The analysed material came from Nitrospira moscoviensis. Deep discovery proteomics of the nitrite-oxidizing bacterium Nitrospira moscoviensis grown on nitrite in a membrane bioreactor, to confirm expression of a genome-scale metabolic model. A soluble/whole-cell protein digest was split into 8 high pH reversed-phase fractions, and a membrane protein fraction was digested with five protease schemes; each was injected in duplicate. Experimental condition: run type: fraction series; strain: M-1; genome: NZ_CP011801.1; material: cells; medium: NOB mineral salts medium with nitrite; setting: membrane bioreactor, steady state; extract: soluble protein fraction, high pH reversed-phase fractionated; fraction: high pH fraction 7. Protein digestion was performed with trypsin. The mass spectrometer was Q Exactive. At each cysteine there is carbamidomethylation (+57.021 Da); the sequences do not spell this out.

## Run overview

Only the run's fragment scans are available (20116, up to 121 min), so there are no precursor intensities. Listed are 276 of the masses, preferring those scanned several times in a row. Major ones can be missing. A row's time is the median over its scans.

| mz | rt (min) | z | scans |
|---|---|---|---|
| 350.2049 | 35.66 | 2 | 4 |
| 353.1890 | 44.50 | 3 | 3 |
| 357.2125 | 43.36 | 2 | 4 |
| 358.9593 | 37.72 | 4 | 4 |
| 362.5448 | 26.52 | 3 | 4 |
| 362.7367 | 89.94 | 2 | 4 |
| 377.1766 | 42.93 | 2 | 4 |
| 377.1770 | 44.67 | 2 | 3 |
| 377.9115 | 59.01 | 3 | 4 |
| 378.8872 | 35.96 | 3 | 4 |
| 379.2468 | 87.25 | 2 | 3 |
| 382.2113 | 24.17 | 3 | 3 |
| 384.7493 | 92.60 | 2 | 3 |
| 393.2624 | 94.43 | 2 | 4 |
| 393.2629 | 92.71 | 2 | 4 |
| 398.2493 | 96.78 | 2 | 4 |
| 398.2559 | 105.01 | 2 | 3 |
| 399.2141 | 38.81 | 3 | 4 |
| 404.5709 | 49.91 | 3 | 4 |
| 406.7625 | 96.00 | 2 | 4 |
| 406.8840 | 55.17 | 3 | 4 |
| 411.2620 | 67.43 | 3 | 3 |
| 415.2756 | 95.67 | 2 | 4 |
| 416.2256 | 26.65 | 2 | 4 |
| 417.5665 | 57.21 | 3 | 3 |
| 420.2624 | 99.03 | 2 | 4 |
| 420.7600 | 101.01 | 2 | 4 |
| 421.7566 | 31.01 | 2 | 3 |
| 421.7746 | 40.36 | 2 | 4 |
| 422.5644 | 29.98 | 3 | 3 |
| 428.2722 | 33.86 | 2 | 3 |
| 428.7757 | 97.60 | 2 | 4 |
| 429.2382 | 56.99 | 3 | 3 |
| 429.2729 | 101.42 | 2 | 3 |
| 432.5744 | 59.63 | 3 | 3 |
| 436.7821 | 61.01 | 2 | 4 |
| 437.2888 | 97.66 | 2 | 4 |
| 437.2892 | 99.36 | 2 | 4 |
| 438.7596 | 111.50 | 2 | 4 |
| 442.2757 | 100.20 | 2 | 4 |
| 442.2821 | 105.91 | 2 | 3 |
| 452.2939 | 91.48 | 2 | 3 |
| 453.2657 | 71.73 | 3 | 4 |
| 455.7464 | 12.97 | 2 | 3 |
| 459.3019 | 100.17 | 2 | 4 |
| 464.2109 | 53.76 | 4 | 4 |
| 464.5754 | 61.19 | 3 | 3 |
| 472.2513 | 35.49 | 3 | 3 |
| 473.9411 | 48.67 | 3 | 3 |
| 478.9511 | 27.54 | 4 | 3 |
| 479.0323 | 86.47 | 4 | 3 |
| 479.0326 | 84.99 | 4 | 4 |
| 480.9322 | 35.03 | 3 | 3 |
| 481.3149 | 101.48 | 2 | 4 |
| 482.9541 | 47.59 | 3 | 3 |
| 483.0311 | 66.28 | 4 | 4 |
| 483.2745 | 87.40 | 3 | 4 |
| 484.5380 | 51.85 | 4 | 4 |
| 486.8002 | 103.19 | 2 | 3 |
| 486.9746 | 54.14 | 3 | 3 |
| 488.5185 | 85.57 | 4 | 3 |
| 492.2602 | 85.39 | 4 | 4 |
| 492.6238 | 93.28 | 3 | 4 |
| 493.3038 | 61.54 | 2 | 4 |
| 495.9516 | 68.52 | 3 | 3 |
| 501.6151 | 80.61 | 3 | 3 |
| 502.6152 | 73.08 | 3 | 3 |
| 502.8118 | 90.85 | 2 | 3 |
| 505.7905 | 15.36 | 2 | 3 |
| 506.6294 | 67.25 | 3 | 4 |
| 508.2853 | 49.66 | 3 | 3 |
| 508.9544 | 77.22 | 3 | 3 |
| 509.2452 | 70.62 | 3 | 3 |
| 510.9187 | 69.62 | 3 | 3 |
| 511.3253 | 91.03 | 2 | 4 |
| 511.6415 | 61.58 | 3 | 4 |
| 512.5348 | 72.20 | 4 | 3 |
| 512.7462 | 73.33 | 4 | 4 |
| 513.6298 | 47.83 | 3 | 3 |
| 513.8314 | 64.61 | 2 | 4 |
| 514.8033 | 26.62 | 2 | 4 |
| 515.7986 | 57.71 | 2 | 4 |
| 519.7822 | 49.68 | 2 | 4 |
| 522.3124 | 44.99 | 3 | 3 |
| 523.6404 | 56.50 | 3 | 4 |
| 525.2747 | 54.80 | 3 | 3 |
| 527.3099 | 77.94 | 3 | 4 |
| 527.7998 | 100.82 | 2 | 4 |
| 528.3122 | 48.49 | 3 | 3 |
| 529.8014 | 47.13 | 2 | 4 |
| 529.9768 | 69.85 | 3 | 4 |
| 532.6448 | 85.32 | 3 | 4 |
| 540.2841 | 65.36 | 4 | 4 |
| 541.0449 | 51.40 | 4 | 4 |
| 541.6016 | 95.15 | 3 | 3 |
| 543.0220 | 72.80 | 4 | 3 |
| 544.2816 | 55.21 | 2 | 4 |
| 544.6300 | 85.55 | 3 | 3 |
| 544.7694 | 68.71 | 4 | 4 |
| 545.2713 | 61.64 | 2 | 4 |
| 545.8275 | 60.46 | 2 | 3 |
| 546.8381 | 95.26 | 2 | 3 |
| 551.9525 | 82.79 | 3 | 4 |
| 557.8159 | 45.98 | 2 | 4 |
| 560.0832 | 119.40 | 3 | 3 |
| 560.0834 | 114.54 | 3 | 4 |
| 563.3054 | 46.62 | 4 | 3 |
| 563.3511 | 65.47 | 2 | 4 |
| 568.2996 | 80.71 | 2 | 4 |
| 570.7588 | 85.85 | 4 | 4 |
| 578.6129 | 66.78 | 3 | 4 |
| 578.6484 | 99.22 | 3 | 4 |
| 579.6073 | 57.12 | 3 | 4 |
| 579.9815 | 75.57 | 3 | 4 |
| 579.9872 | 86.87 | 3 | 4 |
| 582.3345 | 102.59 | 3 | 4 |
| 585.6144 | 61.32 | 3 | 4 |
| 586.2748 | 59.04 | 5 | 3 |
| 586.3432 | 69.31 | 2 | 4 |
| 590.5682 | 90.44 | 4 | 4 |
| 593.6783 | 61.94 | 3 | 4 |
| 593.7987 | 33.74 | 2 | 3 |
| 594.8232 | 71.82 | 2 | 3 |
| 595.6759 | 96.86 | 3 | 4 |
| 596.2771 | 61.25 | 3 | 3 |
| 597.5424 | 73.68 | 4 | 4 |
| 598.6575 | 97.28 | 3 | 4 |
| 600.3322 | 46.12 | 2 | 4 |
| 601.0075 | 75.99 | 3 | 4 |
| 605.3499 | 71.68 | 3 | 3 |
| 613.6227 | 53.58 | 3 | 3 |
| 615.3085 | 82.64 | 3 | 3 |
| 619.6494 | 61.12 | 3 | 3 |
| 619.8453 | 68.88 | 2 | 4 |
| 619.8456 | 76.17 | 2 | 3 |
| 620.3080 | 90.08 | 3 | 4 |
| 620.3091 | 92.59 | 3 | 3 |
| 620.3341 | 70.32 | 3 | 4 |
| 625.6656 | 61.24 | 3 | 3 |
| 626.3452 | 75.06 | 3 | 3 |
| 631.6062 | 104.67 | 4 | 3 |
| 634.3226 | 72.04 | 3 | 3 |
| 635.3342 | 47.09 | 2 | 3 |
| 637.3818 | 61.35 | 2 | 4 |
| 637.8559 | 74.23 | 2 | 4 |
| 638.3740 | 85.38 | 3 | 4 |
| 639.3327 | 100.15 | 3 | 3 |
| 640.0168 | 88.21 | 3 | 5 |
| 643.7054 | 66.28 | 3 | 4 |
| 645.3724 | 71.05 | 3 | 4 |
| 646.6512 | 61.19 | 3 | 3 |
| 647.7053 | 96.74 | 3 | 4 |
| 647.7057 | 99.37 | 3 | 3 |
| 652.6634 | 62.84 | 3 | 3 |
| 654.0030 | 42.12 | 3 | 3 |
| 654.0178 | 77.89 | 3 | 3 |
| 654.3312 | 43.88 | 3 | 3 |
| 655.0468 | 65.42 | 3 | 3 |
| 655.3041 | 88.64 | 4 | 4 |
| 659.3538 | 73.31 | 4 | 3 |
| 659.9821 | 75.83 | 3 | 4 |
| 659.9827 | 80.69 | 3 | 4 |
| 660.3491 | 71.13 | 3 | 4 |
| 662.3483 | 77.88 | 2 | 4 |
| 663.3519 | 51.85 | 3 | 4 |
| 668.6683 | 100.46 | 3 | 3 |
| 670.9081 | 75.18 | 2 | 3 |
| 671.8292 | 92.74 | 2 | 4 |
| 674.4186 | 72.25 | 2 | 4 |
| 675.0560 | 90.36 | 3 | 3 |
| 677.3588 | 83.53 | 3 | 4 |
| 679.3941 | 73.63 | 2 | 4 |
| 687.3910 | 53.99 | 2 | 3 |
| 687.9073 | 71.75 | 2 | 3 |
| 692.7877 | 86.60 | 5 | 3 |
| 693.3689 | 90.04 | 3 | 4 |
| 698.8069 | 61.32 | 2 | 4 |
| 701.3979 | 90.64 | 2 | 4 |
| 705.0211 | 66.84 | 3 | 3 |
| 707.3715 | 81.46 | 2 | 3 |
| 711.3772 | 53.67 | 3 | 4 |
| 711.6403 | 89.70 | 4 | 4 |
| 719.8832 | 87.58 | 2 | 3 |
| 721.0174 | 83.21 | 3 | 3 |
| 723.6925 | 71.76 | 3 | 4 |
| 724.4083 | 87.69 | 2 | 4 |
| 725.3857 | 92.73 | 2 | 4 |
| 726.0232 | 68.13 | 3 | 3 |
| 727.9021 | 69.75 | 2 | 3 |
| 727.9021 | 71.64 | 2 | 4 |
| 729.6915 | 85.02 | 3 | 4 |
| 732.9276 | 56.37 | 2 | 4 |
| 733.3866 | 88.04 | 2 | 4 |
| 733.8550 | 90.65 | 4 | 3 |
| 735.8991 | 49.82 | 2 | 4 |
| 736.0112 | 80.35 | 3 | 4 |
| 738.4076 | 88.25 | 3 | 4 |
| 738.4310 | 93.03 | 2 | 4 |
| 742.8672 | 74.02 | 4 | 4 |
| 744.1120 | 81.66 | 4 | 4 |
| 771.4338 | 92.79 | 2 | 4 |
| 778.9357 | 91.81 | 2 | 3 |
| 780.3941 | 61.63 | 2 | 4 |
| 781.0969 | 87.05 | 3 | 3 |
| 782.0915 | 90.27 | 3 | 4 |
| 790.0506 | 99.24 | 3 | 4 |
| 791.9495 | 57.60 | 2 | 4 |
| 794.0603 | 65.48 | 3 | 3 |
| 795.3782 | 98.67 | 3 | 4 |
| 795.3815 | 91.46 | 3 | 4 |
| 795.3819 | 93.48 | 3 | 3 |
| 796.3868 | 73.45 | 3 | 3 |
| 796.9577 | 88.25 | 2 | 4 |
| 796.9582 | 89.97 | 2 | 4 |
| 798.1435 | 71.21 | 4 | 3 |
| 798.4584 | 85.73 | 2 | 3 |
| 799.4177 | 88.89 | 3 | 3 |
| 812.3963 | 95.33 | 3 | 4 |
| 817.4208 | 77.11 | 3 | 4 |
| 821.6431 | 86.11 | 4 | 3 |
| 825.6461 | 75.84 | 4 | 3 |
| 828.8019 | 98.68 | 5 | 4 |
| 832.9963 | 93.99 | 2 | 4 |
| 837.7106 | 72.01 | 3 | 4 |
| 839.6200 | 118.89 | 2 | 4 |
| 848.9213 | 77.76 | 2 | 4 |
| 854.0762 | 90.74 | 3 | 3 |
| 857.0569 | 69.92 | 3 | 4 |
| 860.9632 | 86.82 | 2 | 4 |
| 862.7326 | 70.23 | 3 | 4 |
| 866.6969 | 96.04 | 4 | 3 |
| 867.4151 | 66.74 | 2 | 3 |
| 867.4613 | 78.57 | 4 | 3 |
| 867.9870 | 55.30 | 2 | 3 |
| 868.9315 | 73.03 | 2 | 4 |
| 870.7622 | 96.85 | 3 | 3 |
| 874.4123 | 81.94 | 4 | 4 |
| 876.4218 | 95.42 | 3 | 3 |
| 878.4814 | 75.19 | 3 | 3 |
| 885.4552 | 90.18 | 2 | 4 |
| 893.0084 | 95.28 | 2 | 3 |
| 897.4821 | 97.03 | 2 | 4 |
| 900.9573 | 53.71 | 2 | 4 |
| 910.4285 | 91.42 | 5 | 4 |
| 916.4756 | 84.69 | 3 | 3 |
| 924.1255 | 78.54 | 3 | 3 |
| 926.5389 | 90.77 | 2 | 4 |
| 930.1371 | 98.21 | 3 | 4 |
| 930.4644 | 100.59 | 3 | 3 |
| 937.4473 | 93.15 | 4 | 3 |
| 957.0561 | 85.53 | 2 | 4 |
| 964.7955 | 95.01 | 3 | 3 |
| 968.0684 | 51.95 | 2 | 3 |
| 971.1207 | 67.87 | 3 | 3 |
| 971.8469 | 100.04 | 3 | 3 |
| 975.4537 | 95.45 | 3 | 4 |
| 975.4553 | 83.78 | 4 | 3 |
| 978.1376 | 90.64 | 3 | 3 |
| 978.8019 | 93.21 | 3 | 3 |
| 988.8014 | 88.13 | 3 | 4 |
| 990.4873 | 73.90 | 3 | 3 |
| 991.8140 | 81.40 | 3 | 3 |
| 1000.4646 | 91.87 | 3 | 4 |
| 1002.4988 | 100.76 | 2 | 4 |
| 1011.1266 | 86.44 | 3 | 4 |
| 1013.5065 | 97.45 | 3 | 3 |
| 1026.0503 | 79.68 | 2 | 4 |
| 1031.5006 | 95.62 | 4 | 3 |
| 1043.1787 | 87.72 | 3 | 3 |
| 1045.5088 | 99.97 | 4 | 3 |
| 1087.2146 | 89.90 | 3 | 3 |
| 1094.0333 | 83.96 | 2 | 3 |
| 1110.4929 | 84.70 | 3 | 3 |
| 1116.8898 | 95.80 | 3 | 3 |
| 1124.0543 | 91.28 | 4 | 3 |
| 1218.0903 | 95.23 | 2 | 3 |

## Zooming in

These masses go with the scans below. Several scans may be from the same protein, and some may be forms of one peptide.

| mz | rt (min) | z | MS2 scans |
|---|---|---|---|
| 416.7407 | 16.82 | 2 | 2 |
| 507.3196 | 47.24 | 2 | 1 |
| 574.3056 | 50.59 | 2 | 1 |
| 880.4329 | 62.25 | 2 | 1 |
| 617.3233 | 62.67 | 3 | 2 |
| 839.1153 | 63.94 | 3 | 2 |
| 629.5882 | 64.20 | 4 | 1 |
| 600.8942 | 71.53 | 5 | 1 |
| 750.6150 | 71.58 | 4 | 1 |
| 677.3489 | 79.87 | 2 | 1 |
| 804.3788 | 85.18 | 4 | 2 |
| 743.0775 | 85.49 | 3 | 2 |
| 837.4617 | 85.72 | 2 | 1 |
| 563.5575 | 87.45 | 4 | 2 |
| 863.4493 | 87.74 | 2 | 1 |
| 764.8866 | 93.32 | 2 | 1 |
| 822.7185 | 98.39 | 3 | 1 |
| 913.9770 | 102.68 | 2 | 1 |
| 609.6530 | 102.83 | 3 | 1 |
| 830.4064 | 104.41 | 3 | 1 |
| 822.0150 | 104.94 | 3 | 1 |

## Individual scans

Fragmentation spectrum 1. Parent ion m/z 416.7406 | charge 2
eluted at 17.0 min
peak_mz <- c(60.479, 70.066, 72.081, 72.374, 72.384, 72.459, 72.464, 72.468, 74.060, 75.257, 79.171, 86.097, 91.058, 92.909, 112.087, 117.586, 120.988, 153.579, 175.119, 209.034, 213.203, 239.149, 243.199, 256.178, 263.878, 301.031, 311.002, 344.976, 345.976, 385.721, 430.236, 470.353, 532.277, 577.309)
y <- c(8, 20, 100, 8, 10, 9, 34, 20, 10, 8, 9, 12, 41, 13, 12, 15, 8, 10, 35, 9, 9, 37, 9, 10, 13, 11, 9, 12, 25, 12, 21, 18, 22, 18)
Fragment ions: 175.119 = y1 +R, 430.236 = y4 +PGT, 577.309 = y5 +F, 256.178 = b2 +VR, 239.149 = b2-NH3, 70.066 = immonium P, 72.081 = immonium V, 74.060 = immonium T, 112.087 = immonium R-NH3
Peptide: VRFPGTR
Match confidence: good

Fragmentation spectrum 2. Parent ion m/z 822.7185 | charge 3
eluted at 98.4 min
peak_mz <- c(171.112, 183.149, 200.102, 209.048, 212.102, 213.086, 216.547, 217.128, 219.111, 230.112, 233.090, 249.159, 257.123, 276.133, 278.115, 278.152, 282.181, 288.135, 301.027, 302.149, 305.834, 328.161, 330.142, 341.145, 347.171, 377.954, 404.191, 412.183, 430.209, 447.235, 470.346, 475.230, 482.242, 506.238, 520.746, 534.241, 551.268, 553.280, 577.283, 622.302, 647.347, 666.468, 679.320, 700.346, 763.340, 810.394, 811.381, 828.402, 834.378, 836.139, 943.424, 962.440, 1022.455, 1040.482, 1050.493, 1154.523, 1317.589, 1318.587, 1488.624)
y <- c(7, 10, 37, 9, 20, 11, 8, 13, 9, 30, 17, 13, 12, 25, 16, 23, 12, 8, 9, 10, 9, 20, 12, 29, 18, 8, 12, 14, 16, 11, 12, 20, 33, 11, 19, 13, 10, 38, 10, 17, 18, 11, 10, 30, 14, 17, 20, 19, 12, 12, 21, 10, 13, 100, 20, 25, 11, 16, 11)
Fragment ions: 278.152 = y2 +MK, 482.242 = y4 +GF, 553.280 = y5 +A, 700.346 = y6 +F, 828.402 = y7 +Q, 943.424 = y8 +D, 1040.482 = y9 +P, 520.746 = y9^2+, 1154.523 = y10 +N, 1317.589 = y11 +Y, 200.102 = b3 +AGA, 328.161 = b4 +Q, 475.230 = b5 +F, 622.302 = b6 +F, 1050.493 = b10, 811.381 = y7-NH3, 834.378 = b8-NH3, 962.440 = b9-NH3, 447.235 = a5, 171.112 = internal AV, 212.102 = internal NP, 213.086 = internal PD, 219.111 = internal FA, 230.112 = internal QT, 257.123 = internal GAQ, 276.133 = internal QF, 278.115 = internal YN, 341.145 = internal PDQ, 347.171 = internal AQF, 404.191 = internal GAQF, 1318.587 = y11 iso1
Peptide: AGAQFFQTQAVYNPDQFAGFMK
Match confidence: firm

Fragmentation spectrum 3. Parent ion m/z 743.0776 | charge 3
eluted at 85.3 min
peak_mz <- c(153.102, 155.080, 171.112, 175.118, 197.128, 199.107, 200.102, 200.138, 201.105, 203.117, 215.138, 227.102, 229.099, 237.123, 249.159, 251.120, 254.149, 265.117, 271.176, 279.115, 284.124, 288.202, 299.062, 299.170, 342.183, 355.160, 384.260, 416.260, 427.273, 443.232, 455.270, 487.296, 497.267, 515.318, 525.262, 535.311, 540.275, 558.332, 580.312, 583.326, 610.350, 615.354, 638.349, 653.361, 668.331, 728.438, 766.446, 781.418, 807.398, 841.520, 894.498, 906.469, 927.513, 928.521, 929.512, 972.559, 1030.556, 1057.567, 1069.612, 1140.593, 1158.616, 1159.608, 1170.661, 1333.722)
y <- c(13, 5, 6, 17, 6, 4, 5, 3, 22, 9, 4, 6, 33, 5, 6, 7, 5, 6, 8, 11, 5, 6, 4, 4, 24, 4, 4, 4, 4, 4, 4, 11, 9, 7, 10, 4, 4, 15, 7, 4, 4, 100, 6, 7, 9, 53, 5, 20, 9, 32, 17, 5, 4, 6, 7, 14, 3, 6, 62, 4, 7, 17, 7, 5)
Fragment ions: 175.118 = y1 +R, 288.202 = y2 +I, 416.260 = y3 +Q, 487.296 = y4 +A, 558.332 = y5 +A, 615.354 = y6 +G, 728.438 = y7 +L, 841.520 = y8 +L, 972.559 = y9 +M, 1069.612 = y10 +P, 535.311 = y10^2+, 1170.661 = y11 +T, 1333.722 = y12 +Y, 540.275 = b6, 668.331 = b8 +AG, 781.418 = b9 +L, 894.498 = b10 +L, 1057.567 = b11 +Y, 1158.616 = b12 +T, 271.176 = y2-NH3, 1140.593 = b12-H2O, 171.112 = internal GL, 199.107 = internal TP, 200.102 = internal AQ, 200.138 = internal AK, 201.105 = internal PM-CO, 227.102 = internal PE, 229.099 = internal PM, 237.123 = internal YT-CO, 265.117 = internal YT, 284.124 = internal PEG, 299.170 = internal GAGL, 342.183 = internal PML, 355.160 = internal PEGA, 443.232 = internal TPML, 455.270 = internal PMLL, 525.262 = internal PEGAGL, 583.326 = internal PMLLGA
Peptide: GAKPEGAGLLYTPMLLGAAQIR
Match confidence: firm

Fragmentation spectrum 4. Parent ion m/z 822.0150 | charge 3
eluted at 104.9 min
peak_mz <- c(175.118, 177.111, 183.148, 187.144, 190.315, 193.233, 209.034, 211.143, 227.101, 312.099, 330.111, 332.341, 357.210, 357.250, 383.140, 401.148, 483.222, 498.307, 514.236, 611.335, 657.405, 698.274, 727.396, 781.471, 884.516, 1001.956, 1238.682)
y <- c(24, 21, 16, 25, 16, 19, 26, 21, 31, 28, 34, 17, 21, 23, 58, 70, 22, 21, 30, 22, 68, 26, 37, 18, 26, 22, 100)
Fragment ions: none made
Peptide: unassigned

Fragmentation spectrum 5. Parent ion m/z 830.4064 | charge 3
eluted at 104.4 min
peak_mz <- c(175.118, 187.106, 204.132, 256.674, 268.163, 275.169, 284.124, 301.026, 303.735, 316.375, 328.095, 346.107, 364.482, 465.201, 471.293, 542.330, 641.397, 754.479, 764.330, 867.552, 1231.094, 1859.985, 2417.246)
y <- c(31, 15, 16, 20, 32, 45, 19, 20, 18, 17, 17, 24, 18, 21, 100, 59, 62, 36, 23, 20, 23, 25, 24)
Fragment ions: 204.132 = y2 +GK, 275.169 = y3 +A, 471.293 = y5 +PV, 542.330 = y6 +A, 641.397 = y7 +V, 754.479 = y8 +L, 867.552 = y9 +L, 187.106 = b2 +VS, 465.201 = b4 +DY, 284.124 = b3-H2O, 268.163 = internal VAP
Peptide: VSDYFDMAVDSPYMLLVAPVAGK with an M+1 precursor
Match confidence: good

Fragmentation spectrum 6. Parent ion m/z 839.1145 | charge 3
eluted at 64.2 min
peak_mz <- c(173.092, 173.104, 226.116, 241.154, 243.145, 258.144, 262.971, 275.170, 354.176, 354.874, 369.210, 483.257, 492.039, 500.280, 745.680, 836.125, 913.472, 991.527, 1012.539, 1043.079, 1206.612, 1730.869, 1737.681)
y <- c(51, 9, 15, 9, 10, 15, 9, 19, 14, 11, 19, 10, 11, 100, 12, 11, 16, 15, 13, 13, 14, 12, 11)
Fragment ions: 275.170 = y2 +QK, 500.280 = y4 +PQ, 913.472 = y8, 1012.539 = y9 +V, 1206.612 = y11 +GH, 991.527 = y19^2+, 173.092 = b2 +TA, 258.144 = y2-NH3, 483.257 = y4-NH3, 369.210 = b4-H2O, 226.116 = internal PQ, 354.176 = internal PQQ
Peptide: TAITFGLAGHQLVGHVAENVPQQK
Match confidence: good

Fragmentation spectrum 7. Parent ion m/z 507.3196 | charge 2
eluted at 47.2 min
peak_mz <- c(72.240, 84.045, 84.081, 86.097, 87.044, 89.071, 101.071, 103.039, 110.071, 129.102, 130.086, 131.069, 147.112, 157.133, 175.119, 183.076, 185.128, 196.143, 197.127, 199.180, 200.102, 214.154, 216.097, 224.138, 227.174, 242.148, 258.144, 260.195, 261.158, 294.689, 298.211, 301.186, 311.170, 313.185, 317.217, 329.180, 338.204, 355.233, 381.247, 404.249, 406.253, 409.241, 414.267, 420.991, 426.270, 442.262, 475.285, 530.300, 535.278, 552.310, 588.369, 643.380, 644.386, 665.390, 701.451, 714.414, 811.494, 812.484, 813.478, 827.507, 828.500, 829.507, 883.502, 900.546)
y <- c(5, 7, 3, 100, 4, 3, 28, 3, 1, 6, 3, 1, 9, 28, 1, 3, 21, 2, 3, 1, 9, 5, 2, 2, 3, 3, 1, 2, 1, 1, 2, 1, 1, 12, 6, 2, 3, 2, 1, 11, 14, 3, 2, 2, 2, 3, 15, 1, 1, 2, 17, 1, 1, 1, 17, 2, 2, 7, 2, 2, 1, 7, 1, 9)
Fragment ions: 147.112 = y1 +K, 260.195 = y2 +L, 317.217 = y3 +G, 404.249 = y4 +S, 475.285 = y5 +A, 588.369 = y6 +L, 294.689 = y6^2+, 701.451 = y7 +L, 829.507 = y8 +Q, 900.546 = y9 +A, 185.128 = b2 +IA, 313.185 = b3 +Q, 426.270 = b4 +L, 129.102 = y1-H2O, 130.086 = y1-NH3, 811.494 = y8-H2O, 812.484 = y8-NH3, 406.253 = y8-H2O^2+, 442.262 = y9-NH3^2+, 409.241 = b4-NH3, 157.133 = a2, 199.180 = internal LL-CO, 200.102 = internal AQ, 214.154 = internal QL-CO, 216.097 = internal ASG, 227.174 = internal LL, 242.148 = internal QL, 258.144 = internal SGL, 329.180 = internal LASG, 355.233 = internal QLL, 84.045 = immonium Q-NH3, 84.081 = immonium K-NH3, 86.097 = immonium L/I, 101.071 = immonium Q
Peptide: IAQLLASGLK
Match confidence: firm
Probably mixed in: LALALQQVR/2 at m/z 506.32, with 175.119 = y1, 298.211 = b3, 530.300 = y4, 643.380 = y5, 827.507 = y7

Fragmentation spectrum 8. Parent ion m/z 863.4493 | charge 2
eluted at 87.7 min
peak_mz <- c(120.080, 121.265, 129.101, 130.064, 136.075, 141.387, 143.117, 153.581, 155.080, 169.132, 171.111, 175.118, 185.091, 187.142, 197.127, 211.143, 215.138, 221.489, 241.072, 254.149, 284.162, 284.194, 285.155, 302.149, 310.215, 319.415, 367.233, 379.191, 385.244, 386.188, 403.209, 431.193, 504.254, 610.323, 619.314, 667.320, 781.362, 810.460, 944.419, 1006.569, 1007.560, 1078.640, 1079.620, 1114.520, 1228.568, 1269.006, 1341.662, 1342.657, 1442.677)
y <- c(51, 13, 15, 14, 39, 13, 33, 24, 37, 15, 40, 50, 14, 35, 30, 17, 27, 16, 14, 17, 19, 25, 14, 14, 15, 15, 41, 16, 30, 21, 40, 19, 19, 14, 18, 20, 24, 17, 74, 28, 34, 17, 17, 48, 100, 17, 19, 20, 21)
Fragment ions: 175.118 = y1 +R, 403.209 = y3 +PM, 504.254 = y4 +T, 667.320 = y5 +Y, 781.362 = y6 +N, 944.419 = y7 +Y, 1114.520 = y9 +GI, 1228.568 = y10 +N, 1341.662 = y11 +I, 1442.677 = y12 +T, 171.111 = b2 +GL, 284.194 = b3 +L, 385.244 = b4 +T, 386.188 = y3-NH3, 367.233 = b4-H2O, 143.117 = a2, 187.142 = internal LT-CO, 197.127 = internal LT-H2O, 215.138 = internal LT, 285.155 = internal ING, 136.075 = immonium Y, 1342.657 = y11 iso1
Peptide: GLLTINGIYNYTPMR
Match confidence: firm

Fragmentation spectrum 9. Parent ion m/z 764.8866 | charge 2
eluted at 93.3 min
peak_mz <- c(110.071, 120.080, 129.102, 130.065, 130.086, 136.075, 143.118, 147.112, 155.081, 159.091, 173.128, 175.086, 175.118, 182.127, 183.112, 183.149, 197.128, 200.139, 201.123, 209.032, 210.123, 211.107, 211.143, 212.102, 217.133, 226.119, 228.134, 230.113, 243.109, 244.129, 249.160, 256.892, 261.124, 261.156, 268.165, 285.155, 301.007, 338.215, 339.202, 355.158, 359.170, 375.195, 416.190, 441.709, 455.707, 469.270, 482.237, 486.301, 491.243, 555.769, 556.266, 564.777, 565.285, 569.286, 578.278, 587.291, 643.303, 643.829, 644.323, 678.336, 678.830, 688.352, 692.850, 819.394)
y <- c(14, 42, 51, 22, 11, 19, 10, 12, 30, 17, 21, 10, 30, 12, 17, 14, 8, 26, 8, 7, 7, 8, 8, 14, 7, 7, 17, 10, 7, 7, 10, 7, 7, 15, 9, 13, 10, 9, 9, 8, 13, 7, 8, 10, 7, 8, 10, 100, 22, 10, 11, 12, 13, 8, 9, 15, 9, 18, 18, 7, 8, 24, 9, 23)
Fragment ions: none made
Peptide: unknown

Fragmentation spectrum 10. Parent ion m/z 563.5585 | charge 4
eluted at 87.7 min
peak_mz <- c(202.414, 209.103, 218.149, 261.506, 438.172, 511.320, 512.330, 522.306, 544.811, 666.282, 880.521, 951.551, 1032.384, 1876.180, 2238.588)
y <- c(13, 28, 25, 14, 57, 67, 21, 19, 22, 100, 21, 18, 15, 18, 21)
Fragment ions: 218.149 = y2 +AK, 511.320 = y5 +PPV, 880.521 = y8 +IQQ, 951.551 = y9 +A, 544.811 = y10^2+ +H, 438.172 = b4, 666.282 = b6 +LD, 209.103 = internal HA
Peptide: HGQDLDLASLIHAIQQPPVAK
Match confidence: good

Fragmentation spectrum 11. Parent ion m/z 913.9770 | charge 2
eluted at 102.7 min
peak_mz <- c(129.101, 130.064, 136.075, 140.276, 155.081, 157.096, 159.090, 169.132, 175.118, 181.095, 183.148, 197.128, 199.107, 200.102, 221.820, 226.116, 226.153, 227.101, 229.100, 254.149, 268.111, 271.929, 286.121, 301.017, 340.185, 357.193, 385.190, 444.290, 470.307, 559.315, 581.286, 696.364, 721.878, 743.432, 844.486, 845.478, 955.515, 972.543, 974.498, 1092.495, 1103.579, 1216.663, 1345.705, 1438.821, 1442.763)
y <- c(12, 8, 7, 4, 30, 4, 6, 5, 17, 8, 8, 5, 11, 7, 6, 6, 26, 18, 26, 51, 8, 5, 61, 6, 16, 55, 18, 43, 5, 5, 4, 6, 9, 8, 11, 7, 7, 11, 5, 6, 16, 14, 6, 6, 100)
Fragment ions: 175.118 = y1 +R, 444.290 = y4 +LGV, 559.315 = y5 +D, 743.432 = y7 +AL, 844.486 = y8 +T, 972.543 = y9 +Q, 1103.579 = y10 +M, 1216.663 = y11 +L, 1345.705 = y12 +E, 1442.763 = y13 +P, 721.878 = y13^2+, 229.100 = b2 +MP, 286.121 = b3 +G, 385.190 = b4 +V, 955.515 = y9-NH3, 268.111 = b3-H2O, 357.193 = a4, 129.101 = internal GV-CO, 155.081 = internal PG, 157.096 = internal GV, 169.132 = internal VP-CO, 197.128 = internal VP, 199.107 = internal PE-CO, 227.101 = internal PE, 254.149 = internal PGV, 340.185 = internal PEL
Peptide: MPGVPELMQTALDLGVR
Match confidence: firm

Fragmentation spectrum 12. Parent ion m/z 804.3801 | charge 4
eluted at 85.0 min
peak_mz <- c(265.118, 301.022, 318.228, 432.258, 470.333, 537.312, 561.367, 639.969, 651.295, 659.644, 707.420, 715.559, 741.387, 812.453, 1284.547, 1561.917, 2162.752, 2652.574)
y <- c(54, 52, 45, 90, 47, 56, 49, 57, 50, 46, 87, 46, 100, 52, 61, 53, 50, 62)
Fragment ions: none made
Peptide: unidentified

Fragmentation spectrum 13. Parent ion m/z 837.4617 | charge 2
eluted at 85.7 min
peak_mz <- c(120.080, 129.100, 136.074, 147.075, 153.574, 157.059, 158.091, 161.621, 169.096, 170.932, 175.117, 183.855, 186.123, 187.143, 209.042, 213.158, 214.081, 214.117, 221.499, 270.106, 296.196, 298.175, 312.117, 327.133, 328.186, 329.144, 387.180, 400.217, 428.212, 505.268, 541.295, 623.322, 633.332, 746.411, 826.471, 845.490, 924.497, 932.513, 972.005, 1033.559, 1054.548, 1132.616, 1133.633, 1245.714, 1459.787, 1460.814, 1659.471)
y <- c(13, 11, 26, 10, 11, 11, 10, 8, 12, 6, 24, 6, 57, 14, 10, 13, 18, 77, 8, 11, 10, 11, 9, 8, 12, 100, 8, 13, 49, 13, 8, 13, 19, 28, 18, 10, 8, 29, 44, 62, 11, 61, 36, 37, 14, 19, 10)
Fragment ions: 175.117 = y1 +R, 505.268 = y5, 633.332 = y6 +Q, 746.411 = y7 +L, 845.490 = y8 +V, 932.513 = y9 +S, 1033.559 = y10 +T, 1132.616 = y11 +V, 1245.714 = y12 +I, 1459.787 = y14 +DV, 214.117 = b2 +NV, 329.144 = b3 +D, 428.212 = b4 +V, 541.295 = b5 +I, 158.091 = y1-NH3, 312.117 = b3-NH3, 186.123 = a2, 400.217 = a4, 213.158 = internal VI, 328.186 = internal DVI
Peptide: NVDVIVTSVLQTTAGR with an M+1 precursor
Match confidence: firm

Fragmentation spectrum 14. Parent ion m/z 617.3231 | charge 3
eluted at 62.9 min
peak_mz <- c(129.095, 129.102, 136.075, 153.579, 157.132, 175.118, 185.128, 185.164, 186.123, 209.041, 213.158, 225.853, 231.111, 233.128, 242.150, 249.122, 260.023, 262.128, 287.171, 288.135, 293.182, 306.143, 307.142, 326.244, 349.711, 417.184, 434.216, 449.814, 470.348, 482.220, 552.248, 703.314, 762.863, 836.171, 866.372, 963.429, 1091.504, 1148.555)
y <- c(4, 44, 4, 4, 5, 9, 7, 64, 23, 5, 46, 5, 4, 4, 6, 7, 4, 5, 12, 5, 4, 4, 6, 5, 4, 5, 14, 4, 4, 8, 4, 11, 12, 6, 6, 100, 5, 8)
Fragment ions: 175.118 = y1 +R, 434.216 = y3 +QM, 703.314 = y6 +GPD, 866.372 = y7 +Y, 963.429 = y8 +P, 482.220 = y8^2+, 1148.555 = y10 +GK, 762.863 = y14^2+, 213.158 = b2 +LV, 326.244 = b3 +I, 417.184 = y3-NH3, 185.164 = a2, 157.132 = internal IA-CO, 185.128 = internal IA, 186.123 = internal GK, 231.111 = internal FT-H2O, 242.150 = internal IAG, 249.122 = internal FT, 287.171 = internal TGK, 288.135 = internal GFT-H2O, 306.143 = internal GFT, 136.075 = immonium Y
Peptide: LVIAGFTGKPYGPDQMR
Match confidence: firm

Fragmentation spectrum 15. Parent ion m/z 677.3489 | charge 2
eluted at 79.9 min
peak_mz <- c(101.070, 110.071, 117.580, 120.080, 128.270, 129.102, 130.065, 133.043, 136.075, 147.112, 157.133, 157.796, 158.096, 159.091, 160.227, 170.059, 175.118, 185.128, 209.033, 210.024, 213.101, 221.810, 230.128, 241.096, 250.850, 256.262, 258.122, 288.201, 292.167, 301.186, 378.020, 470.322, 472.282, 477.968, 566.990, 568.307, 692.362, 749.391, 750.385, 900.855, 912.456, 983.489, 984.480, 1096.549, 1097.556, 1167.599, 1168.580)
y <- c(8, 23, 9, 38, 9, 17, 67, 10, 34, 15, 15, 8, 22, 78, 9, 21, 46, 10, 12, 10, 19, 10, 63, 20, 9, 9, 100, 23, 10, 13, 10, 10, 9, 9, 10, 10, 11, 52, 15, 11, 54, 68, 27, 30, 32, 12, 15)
Fragment ions: 175.118 = y1 +R, 288.201 = y2 +I, 749.391 = y6, 912.456 = y7 +Y, 983.489 = y8 +A, 1167.599 = y10 +AI, 258.122 = b2 +WA, 230.128 = a2, 157.133 = internal AI-CO, 185.128 = internal AI, 101.070 = immonium Q, 120.080 = immonium F, 136.075 = immonium Y, 159.091 = immonium W
Peptide: WAIAYGFQEIR
Match confidence: firm

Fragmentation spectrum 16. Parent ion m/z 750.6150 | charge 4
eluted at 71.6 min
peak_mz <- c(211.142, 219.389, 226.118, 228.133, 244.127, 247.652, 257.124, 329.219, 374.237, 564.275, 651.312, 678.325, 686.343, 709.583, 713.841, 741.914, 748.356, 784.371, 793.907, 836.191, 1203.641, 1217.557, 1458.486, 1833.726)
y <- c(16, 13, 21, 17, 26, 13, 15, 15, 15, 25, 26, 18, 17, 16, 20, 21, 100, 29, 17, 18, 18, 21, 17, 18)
Fragment ions: 564.275 = y4, 651.312 = y5 +S, 748.356 = y6 +P, 244.127 = b3 +VGS, 226.118 = b3-H2O
Peptide: VGSLPILFGEHHESHAASAFYPSPYER with an M+1 precursor
Match confidence: tentative

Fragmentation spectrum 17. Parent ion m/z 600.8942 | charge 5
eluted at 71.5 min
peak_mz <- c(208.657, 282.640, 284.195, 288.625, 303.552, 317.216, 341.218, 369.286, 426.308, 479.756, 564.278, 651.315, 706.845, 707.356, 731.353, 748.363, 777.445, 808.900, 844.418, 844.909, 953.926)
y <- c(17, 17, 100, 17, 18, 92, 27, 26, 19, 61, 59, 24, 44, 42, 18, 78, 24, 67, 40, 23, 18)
Fragment ions: 564.278 = y4, 282.640 = y4^2+, 651.315 = y5 +S, 748.363 = y6 +P
Peptide: VGSLPILFGEHHESHAASAFYPSPYER with an M+2 precursor
Match confidence: tentative

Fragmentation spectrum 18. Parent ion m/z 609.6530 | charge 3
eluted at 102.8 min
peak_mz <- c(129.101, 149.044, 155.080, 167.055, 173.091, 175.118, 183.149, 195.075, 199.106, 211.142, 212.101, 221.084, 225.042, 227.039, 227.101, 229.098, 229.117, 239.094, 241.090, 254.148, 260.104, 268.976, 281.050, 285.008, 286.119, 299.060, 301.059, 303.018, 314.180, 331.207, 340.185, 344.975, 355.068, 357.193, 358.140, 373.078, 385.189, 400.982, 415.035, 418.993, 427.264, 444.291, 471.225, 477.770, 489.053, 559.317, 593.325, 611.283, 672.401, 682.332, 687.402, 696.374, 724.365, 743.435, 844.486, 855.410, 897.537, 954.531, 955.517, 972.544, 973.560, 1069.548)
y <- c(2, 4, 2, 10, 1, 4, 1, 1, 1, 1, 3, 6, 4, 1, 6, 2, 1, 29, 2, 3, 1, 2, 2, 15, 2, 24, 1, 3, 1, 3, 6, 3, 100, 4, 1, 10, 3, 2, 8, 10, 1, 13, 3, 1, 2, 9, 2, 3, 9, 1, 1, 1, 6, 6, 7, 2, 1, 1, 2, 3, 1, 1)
The same neutral mass as scan 11, at another charge and at about the same time. The peaks in common include that scan's b3, b4, y1, y4, y5, y7, y8 and y9.
Fragment ions: 175.118 = y1 +R, 331.207 = y3 +GV, 444.291 = y4 +L, 559.317 = y5 +D, 672.401 = y6 +L, 743.435 = y7 +A, 844.486 = y8 +T, 972.544 = y9 +Q, 229.098 = b2 +MP, 286.119 = b3 +G, 385.189 = b4 +V, 611.283 = b6 +PE, 724.365 = b7 +L, 855.410 = b8 +M, 314.180 = y3-NH3, 427.264 = y4-NH3, 954.531 = y9-H2O, 955.517 = y9-NH3, 477.770 = y9-H2O^2+, 357.193 = a4, 696.374 = a7, 254.148 = internal PGV, 340.185 = internal PEL, 471.225 = internal PELM, 593.325 = internal PGVPEL
Peptide: MPGVPELMQTALDLGVR
Match confidence: firm

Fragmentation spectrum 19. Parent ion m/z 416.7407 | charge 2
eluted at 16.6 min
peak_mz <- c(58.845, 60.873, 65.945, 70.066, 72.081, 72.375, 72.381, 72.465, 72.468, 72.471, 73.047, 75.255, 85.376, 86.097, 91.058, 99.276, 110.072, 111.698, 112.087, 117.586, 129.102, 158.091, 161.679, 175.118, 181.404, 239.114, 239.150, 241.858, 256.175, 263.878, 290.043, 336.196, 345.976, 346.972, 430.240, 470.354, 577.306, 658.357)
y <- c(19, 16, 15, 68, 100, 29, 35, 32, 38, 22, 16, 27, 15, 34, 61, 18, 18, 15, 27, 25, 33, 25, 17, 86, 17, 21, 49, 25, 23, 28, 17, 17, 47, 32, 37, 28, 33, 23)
Same precursor as scan 1 and at about the same time. The peaks in common include that scan's b2, y1, y4 and y5.
Fragment ions: 175.118 = y1 +R, 430.240 = y4 +PGT, 577.306 = y5 +F, 256.175 = b2 +VR, 658.357 = b6, 158.091 = y1-NH3, 239.150 = b2-NH3, 70.066 = immonium P, 72.081 = immonium V, 112.087 = immonium R-NH3
Peptide: VRFPGTR
Match confidence: good

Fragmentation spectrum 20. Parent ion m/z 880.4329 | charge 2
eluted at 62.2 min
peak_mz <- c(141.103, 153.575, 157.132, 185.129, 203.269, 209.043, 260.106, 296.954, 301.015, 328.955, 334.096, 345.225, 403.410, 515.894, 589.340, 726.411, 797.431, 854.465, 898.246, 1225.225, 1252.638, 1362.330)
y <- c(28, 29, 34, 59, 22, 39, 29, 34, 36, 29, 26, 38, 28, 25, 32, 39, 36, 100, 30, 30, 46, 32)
Fragment ions: 345.225 = y3 +GIR, 589.340 = y5 +ML, 726.411 = y6 +H, 797.431 = y7 +A, 854.465 = y8 +G, 185.129 = b2 +IA, 1252.638 = y12-CH4SO, 157.132 = a2, 260.106 = internal MQ
Peptide: IAMQSDLM[Oxidation]GAHMLGIR
Match confidence: tentative
Not ruled out: IAM[Oxidation]QSDLMGAHMLGIR (speculative)
The site of the modification is ambiguous.

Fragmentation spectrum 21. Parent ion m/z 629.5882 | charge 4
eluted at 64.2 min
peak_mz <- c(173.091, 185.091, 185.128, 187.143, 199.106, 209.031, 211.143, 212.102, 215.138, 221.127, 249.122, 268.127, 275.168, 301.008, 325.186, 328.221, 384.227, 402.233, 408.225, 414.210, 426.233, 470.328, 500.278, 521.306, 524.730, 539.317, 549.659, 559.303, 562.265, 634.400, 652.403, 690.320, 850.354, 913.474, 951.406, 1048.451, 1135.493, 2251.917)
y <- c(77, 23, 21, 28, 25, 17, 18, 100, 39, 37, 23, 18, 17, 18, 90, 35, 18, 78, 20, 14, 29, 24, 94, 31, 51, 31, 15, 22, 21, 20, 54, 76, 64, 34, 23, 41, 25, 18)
Same neutral mass as scan 6, in a different charge state and at about the same time. Shared peaks include scan 6's b2, y2, y4 and y8.
Fragment ions: 275.168 = y2 +QK, 500.278 = y4 +PQ, 913.474 = y8, 173.091 = b2 +TA
Peptide: TAITFGLAGHQLVGHVAENVPQQK
Match confidence: tentative
Probably mixed in: PNITLLVSPTCGACPSAK/3 at m/z 629.32, with 212.102 = b2, 325.186 = b3, 402.233 = y4, 426.233 = b4, 539.317 = b5, 562.265 = y5, 652.403 = b6, 690.320 = y7, 850.354 = y8, 951.406 = y9, 1048.451 = y10, 1135.493 = y11

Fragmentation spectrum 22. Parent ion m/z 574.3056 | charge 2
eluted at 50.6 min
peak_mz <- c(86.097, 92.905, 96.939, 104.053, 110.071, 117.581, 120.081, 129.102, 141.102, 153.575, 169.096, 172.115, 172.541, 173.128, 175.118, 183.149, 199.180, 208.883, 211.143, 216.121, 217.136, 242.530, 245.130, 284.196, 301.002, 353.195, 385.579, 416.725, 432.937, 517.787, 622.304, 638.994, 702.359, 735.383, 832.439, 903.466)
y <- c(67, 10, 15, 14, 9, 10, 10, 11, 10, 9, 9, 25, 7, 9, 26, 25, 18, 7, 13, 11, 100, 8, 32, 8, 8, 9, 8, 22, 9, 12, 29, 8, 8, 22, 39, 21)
Fragment ions: 175.118 = y1 +R, 622.304 = y4 +YFH, 735.383 = y5 +L, 832.439 = y6 +P, 416.725 = y6^2+, 903.466 = y7 +A, 245.130 = b2 +MI, 217.136 = a2, 141.102 = internal AP-CO, 169.096 = internal AP, 183.149 = internal PL-CO, 211.143 = internal PL, 86.097 = immonium L/I, 104.053 = immonium M, 110.071 = immonium H, 120.081 = immonium F
Peptide: MIAPLYFHR
Match confidence: firm

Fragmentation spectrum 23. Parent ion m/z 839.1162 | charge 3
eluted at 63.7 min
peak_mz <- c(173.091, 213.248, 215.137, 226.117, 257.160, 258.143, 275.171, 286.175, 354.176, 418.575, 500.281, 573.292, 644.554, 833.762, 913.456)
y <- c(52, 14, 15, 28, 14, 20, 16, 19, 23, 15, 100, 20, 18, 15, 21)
The same precursor as scan 6 and at about the same time. The peaks in common include that scan's b2, y2, y4 and y8.
Fragment ions: 275.171 = y2 +QK, 500.281 = y4 +PQ, 913.456 = y8, 173.091 = b2 +TA, 286.175 = b3 +I, 257.160 = y2-H2O, 258.143 = y2-NH3, 573.292 = b6-H2O, 215.137 = internal IT, 226.117 = internal PQ, 354.176 = internal PQQ
Peptide: TAITFGLAGHQLVGHVAENVPQQK
Match confidence: tentative

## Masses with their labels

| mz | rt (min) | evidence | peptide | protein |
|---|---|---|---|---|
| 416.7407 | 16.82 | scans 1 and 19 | VRFPGTR | Putative Glyoxalase (A0A0K2GJ78) |
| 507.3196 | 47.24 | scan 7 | IAQLLASGLK | Uncharacterized protein (A0A088ND26) |
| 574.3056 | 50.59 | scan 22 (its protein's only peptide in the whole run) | MIAPLYFHR | Putative Proline iminopeptidase (A0A0K2GFI6) (rests on one peptide) |
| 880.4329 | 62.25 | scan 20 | IAMQSDLM[Oxidation]GAHMLGIR (site uncertain) | metF |
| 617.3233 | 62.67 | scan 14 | LVIAGFTGKPYGPDQMR | Uncharacterized protein (A0A088ND26) |
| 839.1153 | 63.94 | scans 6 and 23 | TAITFGLAGHQLVGHVAENVPQQK | Putative Glyoxalase (A0A0K2GJ78) |
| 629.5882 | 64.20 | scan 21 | TAITFGLAGHQLVGHVAENVPQQK (uncertain) | Putative Glyoxalase (A0A0K2GJ78), if the peptide is right |
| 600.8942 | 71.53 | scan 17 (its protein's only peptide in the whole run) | VGSLPILFGEHHESHAASAFYPSPYER with an M+2 precursor (uncertain) | Carbamoyltransferase (A0A0K2G849), if the peptide is right (rests on one peptide) |
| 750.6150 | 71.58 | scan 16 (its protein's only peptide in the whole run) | VGSLPILFGEHHESHAASAFYPSPYER with an M+1 precursor (uncertain) | Carbamoyltransferase (A0A0K2G849), if the peptide is right (rests on one peptide) |
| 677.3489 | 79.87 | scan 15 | WAIAYGFQEIR | hisS |
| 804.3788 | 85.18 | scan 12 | unknown | - |
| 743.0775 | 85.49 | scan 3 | GAKPEGAGLLYTPMLLGAAQIR | ATP-binding protein (A0A0K2G8N2) |
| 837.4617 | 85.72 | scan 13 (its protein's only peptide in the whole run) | NVDVIVTSVLQTTAGR with an M+1 precursor | TRAM domain-containing protein (A0A0K2GFY0) (rests on one peptide) |
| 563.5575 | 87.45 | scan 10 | HGQDLDLASLIHAIQQPPVAK | ATP-binding protein (A0A0K2G8N2) |
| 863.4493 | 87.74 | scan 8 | GLLTINGIYNYTPMR | Transporter (A0A0K2GAS0) |
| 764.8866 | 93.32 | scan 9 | unknown | - |
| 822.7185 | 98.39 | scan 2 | AGAQFFQTQAVYNPDQFAGFMK | metF |
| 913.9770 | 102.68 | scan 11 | MPGVPELMQTALDLGVR | Peroxiredoxin family protein (A0A0K2GJU5) |
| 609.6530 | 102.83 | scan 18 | MPGVPELMQTALDLGVR | Peroxiredoxin family protein (A0A0K2GJU5) |
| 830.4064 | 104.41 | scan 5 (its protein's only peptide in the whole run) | VSDYFDMAVDSPYMLLVAPVAGK with an M+1 precursor | Carbamoyltransferase (A0A0K2G849) (rests on one peptide) |
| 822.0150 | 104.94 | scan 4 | unknown | - |

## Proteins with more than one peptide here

- Scans 1, 6 and 19: 2 peptides of Putative Glyoxalase (NITMOv2_4632, A0A0K2GJ78). These scans cover residues 36-59 and 96-102 of its 144 residues. Scans 21 and 23 may belong here too.
- Scans 2 and 20: 2 peptides of Methylenetetrahydrofolate reductase (metF, A0A0K2G846). These scans cover residues 89-104 and 183-204 of its 296 residues.
- Scans 3 and 10: 2 peptides of ATP-binding protein (NITMOv2_0506, A0A0K2G8N2). These scans cover residues 230-250 and 534-555 of its 832 residues.
- Scans 7 and 14: 2 peptides of Uncharacterized protein (NITMOv2_1641, A0A088ND26). These scans cover residues 13-22 and 54-70 of its 104 residues.